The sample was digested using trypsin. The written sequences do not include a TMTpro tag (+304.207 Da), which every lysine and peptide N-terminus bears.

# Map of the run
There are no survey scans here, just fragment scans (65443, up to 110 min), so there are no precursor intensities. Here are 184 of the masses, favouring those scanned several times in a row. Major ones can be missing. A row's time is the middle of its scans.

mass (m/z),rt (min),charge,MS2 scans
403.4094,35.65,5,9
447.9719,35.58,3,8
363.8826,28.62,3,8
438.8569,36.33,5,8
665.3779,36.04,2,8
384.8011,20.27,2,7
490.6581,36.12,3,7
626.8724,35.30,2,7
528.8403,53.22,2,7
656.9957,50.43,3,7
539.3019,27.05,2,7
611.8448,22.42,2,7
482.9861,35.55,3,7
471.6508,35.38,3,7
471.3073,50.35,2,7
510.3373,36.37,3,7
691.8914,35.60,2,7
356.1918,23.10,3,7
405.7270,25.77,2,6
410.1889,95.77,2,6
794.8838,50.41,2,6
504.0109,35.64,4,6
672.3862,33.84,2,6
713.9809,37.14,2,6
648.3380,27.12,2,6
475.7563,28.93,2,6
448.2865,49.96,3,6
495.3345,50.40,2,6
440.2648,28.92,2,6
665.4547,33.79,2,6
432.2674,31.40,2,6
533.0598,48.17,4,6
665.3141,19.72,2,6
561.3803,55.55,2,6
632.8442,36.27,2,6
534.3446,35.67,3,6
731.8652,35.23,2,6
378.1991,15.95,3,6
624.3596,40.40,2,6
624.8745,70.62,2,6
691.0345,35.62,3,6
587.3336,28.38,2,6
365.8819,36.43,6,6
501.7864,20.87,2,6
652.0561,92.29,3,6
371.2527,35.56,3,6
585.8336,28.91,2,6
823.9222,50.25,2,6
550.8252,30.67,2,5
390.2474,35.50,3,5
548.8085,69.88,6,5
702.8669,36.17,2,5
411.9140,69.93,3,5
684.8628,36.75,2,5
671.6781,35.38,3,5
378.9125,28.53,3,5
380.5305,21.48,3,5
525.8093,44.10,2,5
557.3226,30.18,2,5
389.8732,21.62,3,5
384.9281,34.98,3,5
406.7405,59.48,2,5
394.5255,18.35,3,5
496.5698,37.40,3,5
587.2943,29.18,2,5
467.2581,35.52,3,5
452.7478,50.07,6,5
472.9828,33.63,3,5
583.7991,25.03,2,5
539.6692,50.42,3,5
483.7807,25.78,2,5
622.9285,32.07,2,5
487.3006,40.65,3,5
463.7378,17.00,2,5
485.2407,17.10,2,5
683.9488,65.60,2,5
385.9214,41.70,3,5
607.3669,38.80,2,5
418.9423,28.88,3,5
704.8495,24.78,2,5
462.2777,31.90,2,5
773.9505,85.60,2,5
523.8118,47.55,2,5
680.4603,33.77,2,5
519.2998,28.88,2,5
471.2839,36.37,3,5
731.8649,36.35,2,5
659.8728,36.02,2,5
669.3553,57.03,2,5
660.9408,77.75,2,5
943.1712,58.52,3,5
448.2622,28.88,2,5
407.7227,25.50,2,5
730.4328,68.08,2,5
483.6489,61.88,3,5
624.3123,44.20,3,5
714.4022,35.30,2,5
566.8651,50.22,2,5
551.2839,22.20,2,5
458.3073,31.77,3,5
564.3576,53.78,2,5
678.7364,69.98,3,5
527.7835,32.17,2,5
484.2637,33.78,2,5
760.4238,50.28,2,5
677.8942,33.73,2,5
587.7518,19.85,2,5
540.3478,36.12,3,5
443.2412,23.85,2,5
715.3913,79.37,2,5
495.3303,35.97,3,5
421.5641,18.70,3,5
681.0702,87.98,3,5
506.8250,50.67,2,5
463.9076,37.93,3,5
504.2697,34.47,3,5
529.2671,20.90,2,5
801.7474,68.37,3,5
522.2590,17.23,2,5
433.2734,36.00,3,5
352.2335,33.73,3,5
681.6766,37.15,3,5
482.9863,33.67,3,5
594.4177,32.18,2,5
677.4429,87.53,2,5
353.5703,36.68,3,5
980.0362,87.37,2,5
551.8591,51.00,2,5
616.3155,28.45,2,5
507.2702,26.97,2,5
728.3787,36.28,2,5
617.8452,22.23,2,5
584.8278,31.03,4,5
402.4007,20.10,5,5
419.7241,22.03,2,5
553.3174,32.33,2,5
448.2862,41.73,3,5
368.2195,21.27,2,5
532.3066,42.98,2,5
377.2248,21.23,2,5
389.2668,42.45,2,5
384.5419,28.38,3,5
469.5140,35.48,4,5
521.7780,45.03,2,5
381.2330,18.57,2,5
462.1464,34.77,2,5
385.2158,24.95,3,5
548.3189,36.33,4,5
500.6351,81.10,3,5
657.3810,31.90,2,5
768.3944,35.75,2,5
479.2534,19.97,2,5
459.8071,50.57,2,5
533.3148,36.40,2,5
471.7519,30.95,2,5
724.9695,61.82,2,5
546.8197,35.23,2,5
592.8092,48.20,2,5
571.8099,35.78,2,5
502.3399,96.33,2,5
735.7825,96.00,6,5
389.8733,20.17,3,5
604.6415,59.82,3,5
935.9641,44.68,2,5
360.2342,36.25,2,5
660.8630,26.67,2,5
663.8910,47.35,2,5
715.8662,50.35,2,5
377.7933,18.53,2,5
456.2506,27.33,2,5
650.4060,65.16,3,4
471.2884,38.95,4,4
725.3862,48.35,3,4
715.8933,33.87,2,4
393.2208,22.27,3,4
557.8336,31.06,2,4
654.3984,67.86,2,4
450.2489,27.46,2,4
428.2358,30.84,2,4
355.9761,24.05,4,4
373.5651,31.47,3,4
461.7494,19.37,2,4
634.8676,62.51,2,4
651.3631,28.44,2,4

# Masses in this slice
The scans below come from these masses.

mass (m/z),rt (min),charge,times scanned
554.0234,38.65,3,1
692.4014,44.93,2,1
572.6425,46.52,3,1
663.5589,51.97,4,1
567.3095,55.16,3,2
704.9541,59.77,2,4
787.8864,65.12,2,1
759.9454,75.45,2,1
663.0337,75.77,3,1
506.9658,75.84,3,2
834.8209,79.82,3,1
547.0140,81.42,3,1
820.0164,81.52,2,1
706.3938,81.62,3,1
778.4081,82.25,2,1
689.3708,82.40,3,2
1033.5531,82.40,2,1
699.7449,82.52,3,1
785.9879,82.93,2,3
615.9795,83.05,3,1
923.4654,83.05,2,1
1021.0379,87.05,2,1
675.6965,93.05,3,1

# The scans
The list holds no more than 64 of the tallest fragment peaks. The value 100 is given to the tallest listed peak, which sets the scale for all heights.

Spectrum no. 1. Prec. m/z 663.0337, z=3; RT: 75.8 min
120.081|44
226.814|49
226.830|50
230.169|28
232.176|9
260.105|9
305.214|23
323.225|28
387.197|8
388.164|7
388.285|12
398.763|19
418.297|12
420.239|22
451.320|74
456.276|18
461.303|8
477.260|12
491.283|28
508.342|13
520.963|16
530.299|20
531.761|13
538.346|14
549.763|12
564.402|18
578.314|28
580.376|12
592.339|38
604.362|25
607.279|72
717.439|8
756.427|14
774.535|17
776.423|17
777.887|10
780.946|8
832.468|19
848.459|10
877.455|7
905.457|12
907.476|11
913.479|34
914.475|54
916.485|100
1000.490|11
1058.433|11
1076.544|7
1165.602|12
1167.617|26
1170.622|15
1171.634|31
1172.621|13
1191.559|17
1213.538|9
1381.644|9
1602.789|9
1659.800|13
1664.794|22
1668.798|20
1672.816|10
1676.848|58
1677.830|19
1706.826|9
Assignment: GEIIDEDDLPIK with a sodium ion in place of a proton (+21.982 Da); the site is not settled
Estimated confidence: probable
Close rivals: none found
Assignments: 451.32 (y1), 564.40 (y2), 774.54 (y4), 456.28 (y5^2), 578.31 (y7^2), 491.28 (b2), 604.36 (b3), 717.44 (b4), 832.47 (b5), 1076.54 (b7), 1213.54 (b8), 305.21 (cleaved tag)

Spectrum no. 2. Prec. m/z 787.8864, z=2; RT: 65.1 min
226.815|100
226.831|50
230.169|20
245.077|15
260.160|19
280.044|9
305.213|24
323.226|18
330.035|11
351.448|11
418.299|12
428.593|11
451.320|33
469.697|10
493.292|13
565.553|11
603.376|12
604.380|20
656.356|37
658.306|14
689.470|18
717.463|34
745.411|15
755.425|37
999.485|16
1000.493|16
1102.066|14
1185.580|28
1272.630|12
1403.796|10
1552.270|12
Assignment: no reliable match

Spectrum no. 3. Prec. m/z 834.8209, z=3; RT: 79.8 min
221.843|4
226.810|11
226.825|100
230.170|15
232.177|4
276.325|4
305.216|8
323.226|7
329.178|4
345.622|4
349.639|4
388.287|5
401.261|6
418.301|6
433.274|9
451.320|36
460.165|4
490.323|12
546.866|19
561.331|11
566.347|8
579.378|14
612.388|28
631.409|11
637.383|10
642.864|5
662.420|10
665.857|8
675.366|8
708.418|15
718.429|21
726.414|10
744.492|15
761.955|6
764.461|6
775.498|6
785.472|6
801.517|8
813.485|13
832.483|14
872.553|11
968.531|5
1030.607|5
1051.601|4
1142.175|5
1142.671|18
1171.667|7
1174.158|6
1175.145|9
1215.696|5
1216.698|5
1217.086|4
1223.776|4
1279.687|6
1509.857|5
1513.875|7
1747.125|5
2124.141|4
Assignment: LKELMPDVELM(ox)QK
Estimated confidence: confident
Close rivals: none found
Assignments: 451.32 (y1), 579.38 (y2), 726.41 (y3), 1279.69 (y8), 418.30 (b1), 490.32 (b3^2), 546.87 (b4^2), 1223.78 (b5), 612.39 (b5^2), 718.43 (b7^2), 832.48 (b9^2), 662.42 (y3-CH4SO), 775.50 (y4-CH4SO), 1215.70 (y8-CH4SO), 813.49 (precursor-CH4SO^3), 305.22 (cleaved tag), 1216.70 (y8-CH4SO 13C)
Probable second peptide in the scan: GLGVLGAGTM(ox)GGGIAYVAADK, 3+, precursor 834.80. Ions: 566.35 (y2), 631.41 (b4), 637.38 (y3), 708.42 (y4), 744.49 (b5), 801.52 (b6), 872.55 (b7)

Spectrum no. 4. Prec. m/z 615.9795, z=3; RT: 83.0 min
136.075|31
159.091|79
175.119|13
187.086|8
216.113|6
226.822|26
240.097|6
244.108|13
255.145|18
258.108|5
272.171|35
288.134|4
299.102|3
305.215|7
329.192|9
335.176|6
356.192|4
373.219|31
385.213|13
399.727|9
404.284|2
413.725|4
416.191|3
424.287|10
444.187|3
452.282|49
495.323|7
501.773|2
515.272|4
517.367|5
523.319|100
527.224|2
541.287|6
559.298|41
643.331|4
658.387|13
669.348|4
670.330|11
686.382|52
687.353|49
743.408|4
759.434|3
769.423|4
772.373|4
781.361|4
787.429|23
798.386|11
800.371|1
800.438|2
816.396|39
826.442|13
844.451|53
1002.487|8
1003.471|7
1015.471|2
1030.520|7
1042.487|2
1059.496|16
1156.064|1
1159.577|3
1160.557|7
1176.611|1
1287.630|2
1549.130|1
Assignment: FAYTGWEQWTPR
Estimated confidence: confident
Close rivals: none found
Assignments: 175.12 (y1), 272.17 (y2), 373.22 (y3), 559.30 (y4), 687.35 (y5), 816.40 (y6), 1059.50 (y8), 1160.56 (y9), 452.28 (b1), 523.32 (b2), 686.38 (b3), 787.43 (b4), 844.45 (b5), 1030.52 (b6), 1159.58 (b7), 1287.63 (b8), 255.15 (y2-NH3), 356.19 (y3-NH3), 541.29 (y4-H2O), 669.35 (y5-H2O), 670.33 (y5-NH3), 335.18 (y5-H2O^2), 798.39 (y6-H2O), 769.42 (b4-H2O), 826.44 (b5-H2O), 424.29 (a1), 495.32 (a2), 658.39 (a3), 759.43 (a4), 216.11 (internal GW-CO), 240.10 (internal EQ-H2O), 244.11 (internal GW), 258.11 (internal EQ), 288.13 (internal WT), 416.19 (internal QWT), 444.19 (internal WEQ), 136.08 (imm(Y)), 159.09 (imm(W)), 305.22 (cleaved tag)

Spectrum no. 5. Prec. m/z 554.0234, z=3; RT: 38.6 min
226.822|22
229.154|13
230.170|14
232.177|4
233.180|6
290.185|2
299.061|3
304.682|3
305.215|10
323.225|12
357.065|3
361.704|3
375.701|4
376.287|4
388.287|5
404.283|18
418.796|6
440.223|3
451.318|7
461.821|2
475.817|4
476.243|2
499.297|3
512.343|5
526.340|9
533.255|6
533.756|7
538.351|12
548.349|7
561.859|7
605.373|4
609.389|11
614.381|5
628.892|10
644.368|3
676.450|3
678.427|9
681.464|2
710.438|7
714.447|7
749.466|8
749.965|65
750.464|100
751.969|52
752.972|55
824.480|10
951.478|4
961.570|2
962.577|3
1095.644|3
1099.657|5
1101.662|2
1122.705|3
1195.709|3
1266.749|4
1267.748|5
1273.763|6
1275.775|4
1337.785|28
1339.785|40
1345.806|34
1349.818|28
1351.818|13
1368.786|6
Assignment: VKNTASK
Estimated confidence: confident
Close rivals: none found
Assignments: 451.32 (y1), 538.35 (y2), 609.39 (y3), 710.44 (y4), 824.48 (y5), 628.89 (y6^2), 404.28 (b1), 418.80 (b2^2), 475.82 (b3^2), 526.34 (b4^2), 1122.71 (b5), 561.86 (b5^2), 605.37 (b6^2), 376.29 (a1), 548.35 (precursor-NH3^3), 305.22 (cleaved tag)

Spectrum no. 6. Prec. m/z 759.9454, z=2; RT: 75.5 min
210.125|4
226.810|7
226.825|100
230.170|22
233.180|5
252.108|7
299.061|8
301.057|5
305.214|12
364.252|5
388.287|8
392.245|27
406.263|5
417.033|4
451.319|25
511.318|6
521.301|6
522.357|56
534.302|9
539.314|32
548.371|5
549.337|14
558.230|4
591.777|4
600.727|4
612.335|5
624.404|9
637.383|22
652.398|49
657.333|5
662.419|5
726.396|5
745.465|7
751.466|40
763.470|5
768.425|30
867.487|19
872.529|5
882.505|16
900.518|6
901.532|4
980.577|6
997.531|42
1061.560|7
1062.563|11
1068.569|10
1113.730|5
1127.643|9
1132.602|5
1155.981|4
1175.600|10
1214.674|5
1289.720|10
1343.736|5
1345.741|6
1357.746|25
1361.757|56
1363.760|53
Assignment: SFLVMDAK
Estimated confidence: confident
Close rivals: none found
Assignments: 451.32 (y1), 522.36 (y2), 637.38 (y3), 768.43 (y4), 867.49 (y5), 980.58 (y6), 1127.64 (y7), 392.25 (b1), 539.31 (b2), 652.40 (b3), 751.47 (b4), 882.51 (b5), 997.53 (b6), 1068.57 (b7), 521.30 (b2-H2O), 364.25 (a1), 511.32 (a2), 624.40 (a3), 305.21 (cleaved tag)

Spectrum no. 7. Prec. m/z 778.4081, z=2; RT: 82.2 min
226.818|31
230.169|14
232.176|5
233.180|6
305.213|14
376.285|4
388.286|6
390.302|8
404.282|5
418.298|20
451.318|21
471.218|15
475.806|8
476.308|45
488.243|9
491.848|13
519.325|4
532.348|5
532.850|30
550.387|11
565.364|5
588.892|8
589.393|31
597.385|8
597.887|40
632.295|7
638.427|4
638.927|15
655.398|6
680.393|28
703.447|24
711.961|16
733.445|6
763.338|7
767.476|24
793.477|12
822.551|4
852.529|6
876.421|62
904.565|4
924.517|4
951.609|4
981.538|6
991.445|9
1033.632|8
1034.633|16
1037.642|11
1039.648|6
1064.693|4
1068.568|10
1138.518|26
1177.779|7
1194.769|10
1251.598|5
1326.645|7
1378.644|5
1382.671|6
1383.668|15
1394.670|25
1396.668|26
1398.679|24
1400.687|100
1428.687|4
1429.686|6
Assignment: LFDIMGSPSER
Estimated confidence: confident
Close rivals: none found
Assignments: 488.24 (y4), 632.30 (y6), 763.34 (y7), 876.42 (y8), 991.45 (y9), 1138.52 (y10), 418.30 (b1), 565.36 (b2), 680.39 (b3), 793.48 (b4), 924.52 (b5), 981.54 (b6), 1068.57 (b7), 471.22 (y4-NH3), 390.30 (a1), 305.21 (cleaved tag)
Probable second peptide in the scan: VKDIIVEQLGVDPDKVK, 4+, precursor 778.73. Ions: 451.32 (y1), 550.39 (y2), 951.61 (b3), 1064.69 (b4), 1177.78 (b5), 1194.77 (y5)

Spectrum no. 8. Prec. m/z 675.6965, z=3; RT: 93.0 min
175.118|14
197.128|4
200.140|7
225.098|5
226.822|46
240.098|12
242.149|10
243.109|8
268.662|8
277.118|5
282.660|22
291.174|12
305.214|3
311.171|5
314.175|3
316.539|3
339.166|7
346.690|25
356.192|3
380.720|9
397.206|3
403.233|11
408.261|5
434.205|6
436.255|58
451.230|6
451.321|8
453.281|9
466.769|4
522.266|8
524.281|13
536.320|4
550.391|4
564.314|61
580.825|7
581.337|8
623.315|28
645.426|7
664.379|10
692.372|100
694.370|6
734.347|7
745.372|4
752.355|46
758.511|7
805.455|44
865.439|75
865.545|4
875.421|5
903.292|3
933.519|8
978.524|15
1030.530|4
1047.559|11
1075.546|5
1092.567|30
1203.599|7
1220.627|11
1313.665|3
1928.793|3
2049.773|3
Assignment: MQQLQNIIETAFER
Estimated confidence: confident
Close rivals: none found
Assignments: 175.12 (y1), 451.23 (y3), 522.27 (y4), 623.32 (y5), 752.36 (y6), 865.44 (y7), 978.52 (y8), 1092.57 (y9), 1220.63 (y10), 436.26 (b1), 564.31 (b2), 692.37 (b3), 805.46 (b4), 933.52 (b5), 1047.56 (b6), 434.21 (y3-NH3), 734.35 (y6-H2O), 1075.55 (y9-NH3), 1203.60 (y10-NH3), 1030.53 (b6-NH3), 408.26 (a1), 536.32 (a2), 664.38 (a3), 242.15 (internal QL), 243.11 (internal QN), 277.12 (internal FE), 356.19 (internal LQN), 305.21 (cleaved tag)

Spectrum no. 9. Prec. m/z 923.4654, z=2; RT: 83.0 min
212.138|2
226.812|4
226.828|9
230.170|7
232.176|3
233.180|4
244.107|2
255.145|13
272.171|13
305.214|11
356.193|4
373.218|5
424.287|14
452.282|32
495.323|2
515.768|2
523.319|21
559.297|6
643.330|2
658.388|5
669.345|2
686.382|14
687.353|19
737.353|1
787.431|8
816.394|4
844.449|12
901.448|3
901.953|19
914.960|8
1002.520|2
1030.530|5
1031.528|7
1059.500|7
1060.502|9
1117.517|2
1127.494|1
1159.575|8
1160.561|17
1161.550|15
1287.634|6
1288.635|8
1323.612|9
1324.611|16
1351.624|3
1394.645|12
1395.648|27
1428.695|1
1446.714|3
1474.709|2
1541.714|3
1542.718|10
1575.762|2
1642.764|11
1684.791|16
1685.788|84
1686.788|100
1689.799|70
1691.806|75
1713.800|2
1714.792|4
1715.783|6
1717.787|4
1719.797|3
The same neutral mass as scan 4, at another charge and at about the same time. Shared peaks include scan 4's b7, b8, y2, y3, y4, y5, y6 and y8.
Assignment: FAYTGWEQWTPR
Estimated confidence: confident
Close rivals: none found
Assignments: 272.17 (y2), 373.22 (y3), 559.30 (y4), 687.35 (y5), 816.39 (y6), 1059.50 (y8), 1323.61 (y10), 1394.65 (y11), 452.28 (b1), 523.32 (b2), 686.38 (b3), 787.43 (b4), 844.45 (b5), 1030.53 (b6), 1159.58 (b7), 1287.63 (b8), 255.15 (y2-NH3), 356.19 (y3-NH3), 669.35 (y5-H2O), 424.29 (a1), 495.32 (a2), 658.39 (a3), 305.21 (cleaved tag), 1031.53 (b6 13C), 1060.50 (y8 13C), 1288.64 (b8 13C)

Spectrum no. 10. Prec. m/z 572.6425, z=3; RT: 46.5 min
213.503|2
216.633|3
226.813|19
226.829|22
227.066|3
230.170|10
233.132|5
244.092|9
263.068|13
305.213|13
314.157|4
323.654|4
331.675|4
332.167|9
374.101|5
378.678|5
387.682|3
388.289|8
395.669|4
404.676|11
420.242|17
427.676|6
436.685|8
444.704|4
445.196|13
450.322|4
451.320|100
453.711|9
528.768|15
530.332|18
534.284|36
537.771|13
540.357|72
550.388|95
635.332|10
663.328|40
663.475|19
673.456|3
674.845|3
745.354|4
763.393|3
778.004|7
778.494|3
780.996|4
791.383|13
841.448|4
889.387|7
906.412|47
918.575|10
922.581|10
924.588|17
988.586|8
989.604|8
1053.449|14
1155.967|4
Assignment: DNEQDM(ox)IVK
Estimated confidence: confident
Close rivals: none found
Assignments: 451.32 (y1), 550.39 (y2), 663.48 (y3), 420.24 (b1), 534.28 (b2), 663.33 (b3), 791.38 (b4), 906.41 (b5), 1053.45 (b6), 889.39 (b5-NH3), 635.33 (a3), 763.39 (a4), 244.09 (internal NE), 263.07 (internal DM(ox)), 305.21 (cleaved tag)

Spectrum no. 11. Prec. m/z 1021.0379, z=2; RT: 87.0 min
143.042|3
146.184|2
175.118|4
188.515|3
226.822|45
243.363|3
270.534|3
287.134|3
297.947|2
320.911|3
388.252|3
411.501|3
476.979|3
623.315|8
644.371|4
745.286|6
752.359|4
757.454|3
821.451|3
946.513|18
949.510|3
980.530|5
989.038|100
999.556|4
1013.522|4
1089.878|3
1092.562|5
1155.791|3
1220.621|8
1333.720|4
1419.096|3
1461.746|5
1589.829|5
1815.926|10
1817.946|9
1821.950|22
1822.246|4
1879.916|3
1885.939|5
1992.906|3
Relative to scan 8, the neutral mass is about 15.99 Da heavier. Recurring here: scan 8's y1, y5, y6, y9 and y10. Shifted by that mass: scan 8's b4 to 821.45, b5 to 949.51.
Assignment: M(ox)QQLQNIIETAFER
Estimated confidence: confident
Close rivals: none found
Assignments: 175.12 (y1), 623.32 (y5), 752.36 (y6), 1092.56 (y9), 1220.62 (y10), 1333.72 (y11), 1589.83 (y13), 821.45 (b4), 949.51 (b5), 287.13 (y2-NH3), 644.37 (b3-CH4SO), 757.45 (b4-CH4SO), 999.56 (b6-CH4SO), 989.04 (precursor-CH4SO^2)

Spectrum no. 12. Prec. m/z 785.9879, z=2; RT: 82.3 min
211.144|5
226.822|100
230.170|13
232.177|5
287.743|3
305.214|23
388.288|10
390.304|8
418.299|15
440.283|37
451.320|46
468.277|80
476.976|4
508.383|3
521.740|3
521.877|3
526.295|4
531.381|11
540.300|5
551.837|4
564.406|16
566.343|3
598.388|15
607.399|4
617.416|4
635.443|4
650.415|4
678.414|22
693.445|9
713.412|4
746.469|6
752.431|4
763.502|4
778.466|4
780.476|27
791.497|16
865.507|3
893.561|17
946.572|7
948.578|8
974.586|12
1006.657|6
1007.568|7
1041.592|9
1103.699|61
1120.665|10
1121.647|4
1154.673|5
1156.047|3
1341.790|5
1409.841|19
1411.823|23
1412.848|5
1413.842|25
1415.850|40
Assignment: YPLISELK
Estimated confidence: confident
Close rivals: none found
Assignments: 451.32 (y1), 564.41 (y2), 693.45 (y3), 780.48 (y4), 893.56 (y5), 1103.70 (y7), 468.28 (b1), 678.41 (b3), 791.50 (b4), 1007.57 (b6), 1120.67 (b7), 440.28 (a1), 650.42 (a3), 763.50 (a4), 211.14 (internal PL), 540.30 (internal PLISE), 305.21 (cleaved tag)

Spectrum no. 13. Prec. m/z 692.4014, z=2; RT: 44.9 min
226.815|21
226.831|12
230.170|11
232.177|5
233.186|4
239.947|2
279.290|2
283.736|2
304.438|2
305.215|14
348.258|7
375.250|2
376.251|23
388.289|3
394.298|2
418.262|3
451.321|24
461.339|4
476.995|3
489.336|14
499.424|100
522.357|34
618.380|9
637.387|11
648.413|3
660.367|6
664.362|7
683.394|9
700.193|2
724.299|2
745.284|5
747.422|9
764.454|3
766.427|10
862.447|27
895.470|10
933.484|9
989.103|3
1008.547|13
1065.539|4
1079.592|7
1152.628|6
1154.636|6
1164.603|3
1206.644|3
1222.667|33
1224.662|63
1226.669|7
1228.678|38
Assignment: AIEQ(deam)DAK
Estimated confidence: confident
Close rivals: none found
Assignments: 451.32 (y1), 522.36 (y2), 637.39 (y3), 766.43 (y4), 895.47 (y5), 1008.55 (y6), 376.25 (b1), 489.34 (b2), 618.38 (b3), 747.42 (b4), 862.45 (b5), 933.48 (b6), 348.26 (a1), 461.34 (a2), 683.39 (precursor-H2O^2), 305.22 (cleaved tag)

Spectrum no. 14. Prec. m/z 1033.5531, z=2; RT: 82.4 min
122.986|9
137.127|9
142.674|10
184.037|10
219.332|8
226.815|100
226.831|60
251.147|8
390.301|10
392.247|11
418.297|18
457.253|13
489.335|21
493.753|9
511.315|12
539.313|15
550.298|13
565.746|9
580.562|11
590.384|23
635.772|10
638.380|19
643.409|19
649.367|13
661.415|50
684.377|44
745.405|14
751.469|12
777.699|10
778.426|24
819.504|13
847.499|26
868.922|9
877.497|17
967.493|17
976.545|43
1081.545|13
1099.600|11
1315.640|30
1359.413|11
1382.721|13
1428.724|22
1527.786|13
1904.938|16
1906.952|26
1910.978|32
Assignment: SFVLSFNPADVQPNAR
Estimated confidence: confident
Close rivals: none found
Assignments: 457.25 (y4), 684.38 (y6), 967.49 (y9), 1081.55 (y10), 1315.64 (y12), 1428.72 (y13), 1527.79 (y14), 392.25 (b1), 539.31 (b2), 638.38 (b3), 751.47 (b4), 1099.60 (b7), 1382.72 (b10), 511.32 (a2)

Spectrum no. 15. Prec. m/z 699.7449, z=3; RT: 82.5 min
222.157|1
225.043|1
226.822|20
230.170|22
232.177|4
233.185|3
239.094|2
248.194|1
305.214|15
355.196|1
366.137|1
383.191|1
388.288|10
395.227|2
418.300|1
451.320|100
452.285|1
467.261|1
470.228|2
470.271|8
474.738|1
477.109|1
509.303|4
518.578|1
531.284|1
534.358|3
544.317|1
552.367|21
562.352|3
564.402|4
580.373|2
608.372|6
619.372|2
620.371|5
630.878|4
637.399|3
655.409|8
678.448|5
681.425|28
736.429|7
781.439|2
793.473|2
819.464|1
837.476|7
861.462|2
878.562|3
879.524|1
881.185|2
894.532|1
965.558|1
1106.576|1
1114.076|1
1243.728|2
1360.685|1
Assignment: FGVQTPN(deam)GISLNLK
Estimated confidence: probable
Close rivals: none found
Assignments: 451.32 (y1), 564.40 (y2), 678.45 (y3), 878.56 (y5), 630.88 (y9^2), 452.29 (b1), 509.30 (b2), 608.37 (b3), 736.43 (b4), 837.48 (b5), 1106.58 (b8), 1243.73 (y9-NH3), 819.46 (b5-H2O), 580.37 (a3), 383.19 (internal PN(deam)GI), 305.21 (cleaved tag)

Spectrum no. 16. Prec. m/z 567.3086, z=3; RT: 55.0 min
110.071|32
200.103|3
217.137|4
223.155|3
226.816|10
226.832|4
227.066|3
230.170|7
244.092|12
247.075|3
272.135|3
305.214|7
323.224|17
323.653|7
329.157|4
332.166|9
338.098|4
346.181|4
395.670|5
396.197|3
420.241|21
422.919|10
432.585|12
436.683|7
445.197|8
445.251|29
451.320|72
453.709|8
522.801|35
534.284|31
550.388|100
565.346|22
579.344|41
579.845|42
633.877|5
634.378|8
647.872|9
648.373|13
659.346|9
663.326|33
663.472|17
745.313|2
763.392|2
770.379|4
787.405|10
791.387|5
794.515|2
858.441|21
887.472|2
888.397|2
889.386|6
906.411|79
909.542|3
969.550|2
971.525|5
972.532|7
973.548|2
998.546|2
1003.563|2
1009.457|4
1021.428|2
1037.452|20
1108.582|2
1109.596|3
Against scan 10, this peptide measures about 16.00 Da lighter. Shared peaks include that scan's b1, b2, b3, b4, b5, y1, y2 and y3. Moved by the same mass: that scan's b6 to 1037.45.
Assignment: DNEQDMIVK
Estimated confidence: confident
Close rivals: none found
Assignments: 451.32 (y1), 550.39 (y2), 663.47 (y3), 794.52 (y4), 909.54 (y5), 420.24 (b1), 534.28 (b2), 663.33 (b3), 791.39 (b4), 906.41 (b5), 1037.45 (b6), 888.40 (b5-H2O), 889.39 (b5-NH3), 763.39 (a4), 1009.46 (a6), 244.09 (internal NE), 247.08 (internal DM), 305.21 (cleaved tag)

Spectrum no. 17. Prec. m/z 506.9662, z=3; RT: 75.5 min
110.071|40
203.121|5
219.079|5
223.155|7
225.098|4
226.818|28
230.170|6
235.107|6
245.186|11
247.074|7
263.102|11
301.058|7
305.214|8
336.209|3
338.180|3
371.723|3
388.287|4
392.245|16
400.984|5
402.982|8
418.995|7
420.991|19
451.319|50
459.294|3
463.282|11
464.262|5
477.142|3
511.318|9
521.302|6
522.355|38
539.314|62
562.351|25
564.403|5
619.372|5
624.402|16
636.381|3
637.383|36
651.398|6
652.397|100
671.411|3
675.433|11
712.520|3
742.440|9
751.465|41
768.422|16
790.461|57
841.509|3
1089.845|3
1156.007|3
Same neutral mass as scan 6, in a different charge state and at about the same time. Shared peaks include that scan's b1, b2, b3, b4, y1, y2, y3 and y4.
Assignment: SFLVMDAK
Estimated confidence: confident
Close rivals: none found
Assignments: 451.32 (y1), 522.36 (y2), 637.38 (y3), 768.42 (y4), 392.25 (b1), 539.31 (b2), 652.40 (b3), 751.47 (b4), 619.37 (y3-H2O), 521.30 (b2-H2O), 511.32 (a2), 624.40 (a3), 219.08 (internal MD-CO), 247.07 (internal MD), 305.21 (cleaved tag)

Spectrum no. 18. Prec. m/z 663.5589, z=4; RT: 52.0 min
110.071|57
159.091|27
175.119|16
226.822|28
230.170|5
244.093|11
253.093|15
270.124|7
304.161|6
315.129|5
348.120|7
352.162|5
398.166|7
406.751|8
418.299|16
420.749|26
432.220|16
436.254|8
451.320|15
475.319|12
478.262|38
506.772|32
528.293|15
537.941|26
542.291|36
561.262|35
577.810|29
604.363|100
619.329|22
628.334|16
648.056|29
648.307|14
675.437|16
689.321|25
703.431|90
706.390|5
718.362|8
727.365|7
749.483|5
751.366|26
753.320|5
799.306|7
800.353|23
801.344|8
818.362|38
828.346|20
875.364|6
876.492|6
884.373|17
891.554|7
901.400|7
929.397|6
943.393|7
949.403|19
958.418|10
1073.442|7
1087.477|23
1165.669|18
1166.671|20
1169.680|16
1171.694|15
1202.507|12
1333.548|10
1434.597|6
Assignment: IGEVHDGDATMDWMVQEQER as its M+1 isotope
Estimated confidence: confident
Close rivals: none found
Assignments: 175.12 (y1), 304.16 (y2), 432.22 (y3), 561.26 (y4), 689.32 (y5), 418.30 (b1), 475.32 (b2), 604.36 (b3), 703.43 (b4), 420.75 (b5^2), 478.26 (b6^2), 506.77 (b7^2), 675.44 (a4), 244.09 (internal GDA), 253.09 (internal HD), 348.12 (internal TMD), 352.16 (internal VHD), 110.07 (imm(H)), 159.09 (imm(W))

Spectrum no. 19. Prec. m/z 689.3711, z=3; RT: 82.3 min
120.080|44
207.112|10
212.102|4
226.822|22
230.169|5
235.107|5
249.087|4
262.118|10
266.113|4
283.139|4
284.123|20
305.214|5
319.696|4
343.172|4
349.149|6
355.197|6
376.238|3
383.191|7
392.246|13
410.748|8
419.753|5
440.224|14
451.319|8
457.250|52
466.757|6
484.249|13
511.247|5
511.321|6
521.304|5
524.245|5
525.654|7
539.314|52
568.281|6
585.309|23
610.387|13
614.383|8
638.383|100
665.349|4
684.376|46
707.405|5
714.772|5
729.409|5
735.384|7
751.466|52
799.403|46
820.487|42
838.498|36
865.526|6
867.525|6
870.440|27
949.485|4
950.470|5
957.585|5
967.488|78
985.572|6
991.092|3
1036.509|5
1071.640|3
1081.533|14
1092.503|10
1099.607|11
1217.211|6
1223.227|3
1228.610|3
The same neutral mass as scan 14, in a different charge state and at about the same time. Recurring here: scan 14's b2, b3, b4, b7, y4, y6, y9 and y10.
Assignment: SFVLSFNPADVQPNAR
Estimated confidence: confident
Close rivals: none found
Assignments: 457.25 (y4), 585.31 (y5), 684.38 (y6), 799.40 (y7), 870.44 (y8), 967.49 (y9), 484.25 (y9^2), 1081.53 (y10), 1228.61 (y11), 392.25 (b1), 539.31 (b2), 638.38 (b3), 751.47 (b4), 838.50 (b5), 985.57 (b6), 1099.61 (b7), 343.17 (y3-NH3), 440.22 (y4-NH3), 568.28 (y5-NH3), 949.49 (y9-H2O), 950.47 (y9-NH3), 521.30 (b2-H2O), 820.49 (b5-H2O), 511.32 (a2), 610.39 (a3), 207.11 (internal SF-CO), 212.10 (internal NP), 235.11 (internal SF), 262.12 (internal FN), 283.14 (internal NPA), 284.12 (internal PAD), 349.15 (internal SFN), 383.19 (internal PADV), 511.25 (internal PADVQ), 120.08 (imm(F)), 305.21 (cleaved tag)

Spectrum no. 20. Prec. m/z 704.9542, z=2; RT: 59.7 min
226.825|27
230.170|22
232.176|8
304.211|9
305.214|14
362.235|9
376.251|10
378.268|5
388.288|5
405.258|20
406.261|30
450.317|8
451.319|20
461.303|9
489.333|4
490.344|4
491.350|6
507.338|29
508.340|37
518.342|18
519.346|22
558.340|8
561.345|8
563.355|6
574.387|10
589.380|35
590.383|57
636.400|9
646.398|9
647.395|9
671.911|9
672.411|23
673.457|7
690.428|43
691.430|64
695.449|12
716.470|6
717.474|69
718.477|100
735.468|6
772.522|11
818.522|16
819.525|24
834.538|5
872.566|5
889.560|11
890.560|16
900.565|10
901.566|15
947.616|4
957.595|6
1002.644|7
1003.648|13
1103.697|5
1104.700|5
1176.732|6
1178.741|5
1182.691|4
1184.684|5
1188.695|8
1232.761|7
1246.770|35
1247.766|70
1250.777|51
Assignment: TLATPIGK
Estimated confidence: confident
Close rivals: none found
Assignments: 451.32 (y1), 508.34 (y2), 718.48 (y4), 819.53 (y5), 890.56 (y6), 1003.65 (y7), 406.26 (b1), 519.35 (b2), 590.38 (b3), 691.43 (b4), 901.57 (b6), 378.27 (a1), 491.35 (a2), 305.21 (cleaved tag)

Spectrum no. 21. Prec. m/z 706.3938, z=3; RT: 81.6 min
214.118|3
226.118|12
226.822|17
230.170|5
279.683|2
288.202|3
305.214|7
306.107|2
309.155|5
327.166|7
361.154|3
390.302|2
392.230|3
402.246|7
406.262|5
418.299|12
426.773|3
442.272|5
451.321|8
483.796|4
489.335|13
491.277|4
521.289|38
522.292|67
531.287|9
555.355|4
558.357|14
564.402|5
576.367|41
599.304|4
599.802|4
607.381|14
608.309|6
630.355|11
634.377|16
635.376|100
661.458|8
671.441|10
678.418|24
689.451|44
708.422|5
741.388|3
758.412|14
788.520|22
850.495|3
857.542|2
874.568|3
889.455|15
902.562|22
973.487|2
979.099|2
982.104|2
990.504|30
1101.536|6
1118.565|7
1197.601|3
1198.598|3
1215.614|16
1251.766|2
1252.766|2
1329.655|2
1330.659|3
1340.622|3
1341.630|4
Assignment: LASLVNPQTMQVENIR
Estimated confidence: confident
Close rivals: none found
Assignments: 288.20 (y2), 402.25 (y3), 531.29 (y4), 630.36 (y5), 758.41 (y6), 889.46 (y7), 990.50 (y8), 1118.57 (y9), 1215.61 (y10), 608.31 (y10^2), 1329.66 (y11), 418.30 (b1), 489.34 (b2), 576.37 (b3), 689.45 (b4), 788.52 (b5), 902.56 (b6), 741.39 (y6-NH3), 1101.54 (y9-NH3), 1197.60 (y10-H2O), 599.30 (y10-H2O^2), 599.80 (y10-NH3^2), 558.36 (b3-H2O), 671.44 (b4-H2O), 390.30 (a1), 661.46 (a4), 874.57 (a6), 214.12 (internal VN), 226.12 (internal PQ), 309.16 (internal PQT-H2O), 327.17 (internal PQT), 361.15 (internal QTM), 305.21 (cleaved tag), 1198.60 (y10-H2O 13C), 1330.66 (y11 13C)

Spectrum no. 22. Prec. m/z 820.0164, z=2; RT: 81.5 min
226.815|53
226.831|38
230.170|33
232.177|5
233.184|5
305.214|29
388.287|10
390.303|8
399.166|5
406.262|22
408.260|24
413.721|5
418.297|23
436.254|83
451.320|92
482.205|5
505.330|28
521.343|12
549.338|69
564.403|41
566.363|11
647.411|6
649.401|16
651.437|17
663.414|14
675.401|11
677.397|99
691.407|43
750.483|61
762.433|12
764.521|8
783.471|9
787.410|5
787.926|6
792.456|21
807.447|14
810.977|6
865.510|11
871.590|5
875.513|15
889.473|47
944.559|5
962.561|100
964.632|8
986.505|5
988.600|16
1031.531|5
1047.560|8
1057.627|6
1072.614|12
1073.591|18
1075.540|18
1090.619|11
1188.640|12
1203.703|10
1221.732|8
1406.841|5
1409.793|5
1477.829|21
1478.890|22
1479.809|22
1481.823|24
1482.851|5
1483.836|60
Assignment: IQESILSLK
Estimated confidence: confident
Close rivals: none found
Assignments: 451.32 (y1), 564.40 (y2), 651.44 (y3), 764.52 (y4), 964.63 (y6), 1221.73 (y8), 418.30 (b1), 675.40 (b3), 762.43 (b4), 875.51 (b5), 988.60 (b6), 1057.63 (b7-H2O), 390.30 (a1), 647.41 (a3), 305.21 (cleaved tag)
Probable second peptide in the scan: MIQPDWLK, 2+, precursor 819.98. Ions: 549.34 (b2), 677.40 (b3), 750.48 (y3), 865.51 (y4), 889.47 (b5), 962.56 (y5), 1090.62 (y6), 1188.64 (b7), 1203.70 (y7)

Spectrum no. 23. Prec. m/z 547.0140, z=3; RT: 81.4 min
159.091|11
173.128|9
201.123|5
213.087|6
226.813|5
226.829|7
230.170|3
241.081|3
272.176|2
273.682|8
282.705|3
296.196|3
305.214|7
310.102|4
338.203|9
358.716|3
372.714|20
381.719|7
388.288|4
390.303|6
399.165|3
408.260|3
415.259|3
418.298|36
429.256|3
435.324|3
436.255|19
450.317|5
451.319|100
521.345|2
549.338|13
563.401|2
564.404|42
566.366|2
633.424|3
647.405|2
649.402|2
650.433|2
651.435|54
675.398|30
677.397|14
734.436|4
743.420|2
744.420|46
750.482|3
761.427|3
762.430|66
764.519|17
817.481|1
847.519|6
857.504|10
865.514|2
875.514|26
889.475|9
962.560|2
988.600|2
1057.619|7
The same neutral mass as scan 22, at another charge and at about the same time. Shared peaks include scan 22's b3, b4, b5, b6, y1, y2, y3 and y4.
Assignment: IQESILSLK
Estimated confidence: confident
Close rivals: none found
Assignments: 451.32 (y1), 564.40 (y2), 282.71 (y2^2), 651.44 (y3), 764.52 (y4), 418.30 (b1), 675.40 (b3), 762.43 (b4), 875.51 (b5), 988.60 (b6), 633.42 (y3-H2O), 744.42 (b4-H2O), 857.50 (b5-H2O), 1057.62 (b7-H2O), 390.30 (a1), 647.41 (a3), 734.44 (a4), 847.52 (a5), 173.13 (internal SI-CO), 201.12 (internal SI), 305.21 (cleaved tag)

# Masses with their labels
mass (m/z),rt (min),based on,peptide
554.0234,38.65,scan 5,VKNTASK
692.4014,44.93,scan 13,AIEQ(deam)DAK
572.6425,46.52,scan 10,DNEQDM(ox)IVK
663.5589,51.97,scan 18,IGEVHDGDATMDWMVQEQER as its M+1 isotope
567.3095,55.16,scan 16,DNEQDMIVK
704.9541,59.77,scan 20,TLATPIGK
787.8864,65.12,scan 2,unlabelled
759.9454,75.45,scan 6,SFLVMDAK
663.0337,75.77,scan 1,"GEIIDEDDLPIK, carrying a sodium ion in place of a proton (+21.982 Da) at an undetermined site"
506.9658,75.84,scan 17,SFLVMDAK
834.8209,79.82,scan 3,LKELMPDVELM(ox)QK
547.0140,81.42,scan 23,IQESILSLK
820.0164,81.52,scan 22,IQESILSLK
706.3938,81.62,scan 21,LASLVNPQTMQVENIR
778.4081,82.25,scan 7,LFDIMGSPSER
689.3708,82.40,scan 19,SFVLSFNPADVQPNAR
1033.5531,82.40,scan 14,SFVLSFNPADVQPNAR
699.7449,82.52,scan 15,FGVQTPN(deam)GISLNLK
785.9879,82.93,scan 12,YPLISELK
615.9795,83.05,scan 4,FAYTGWEQWTPR
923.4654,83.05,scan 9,FAYTGWEQWTPR
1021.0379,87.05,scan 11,M(ox)QQLQNIIETAFER
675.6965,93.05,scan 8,MQQLQNIIETAFER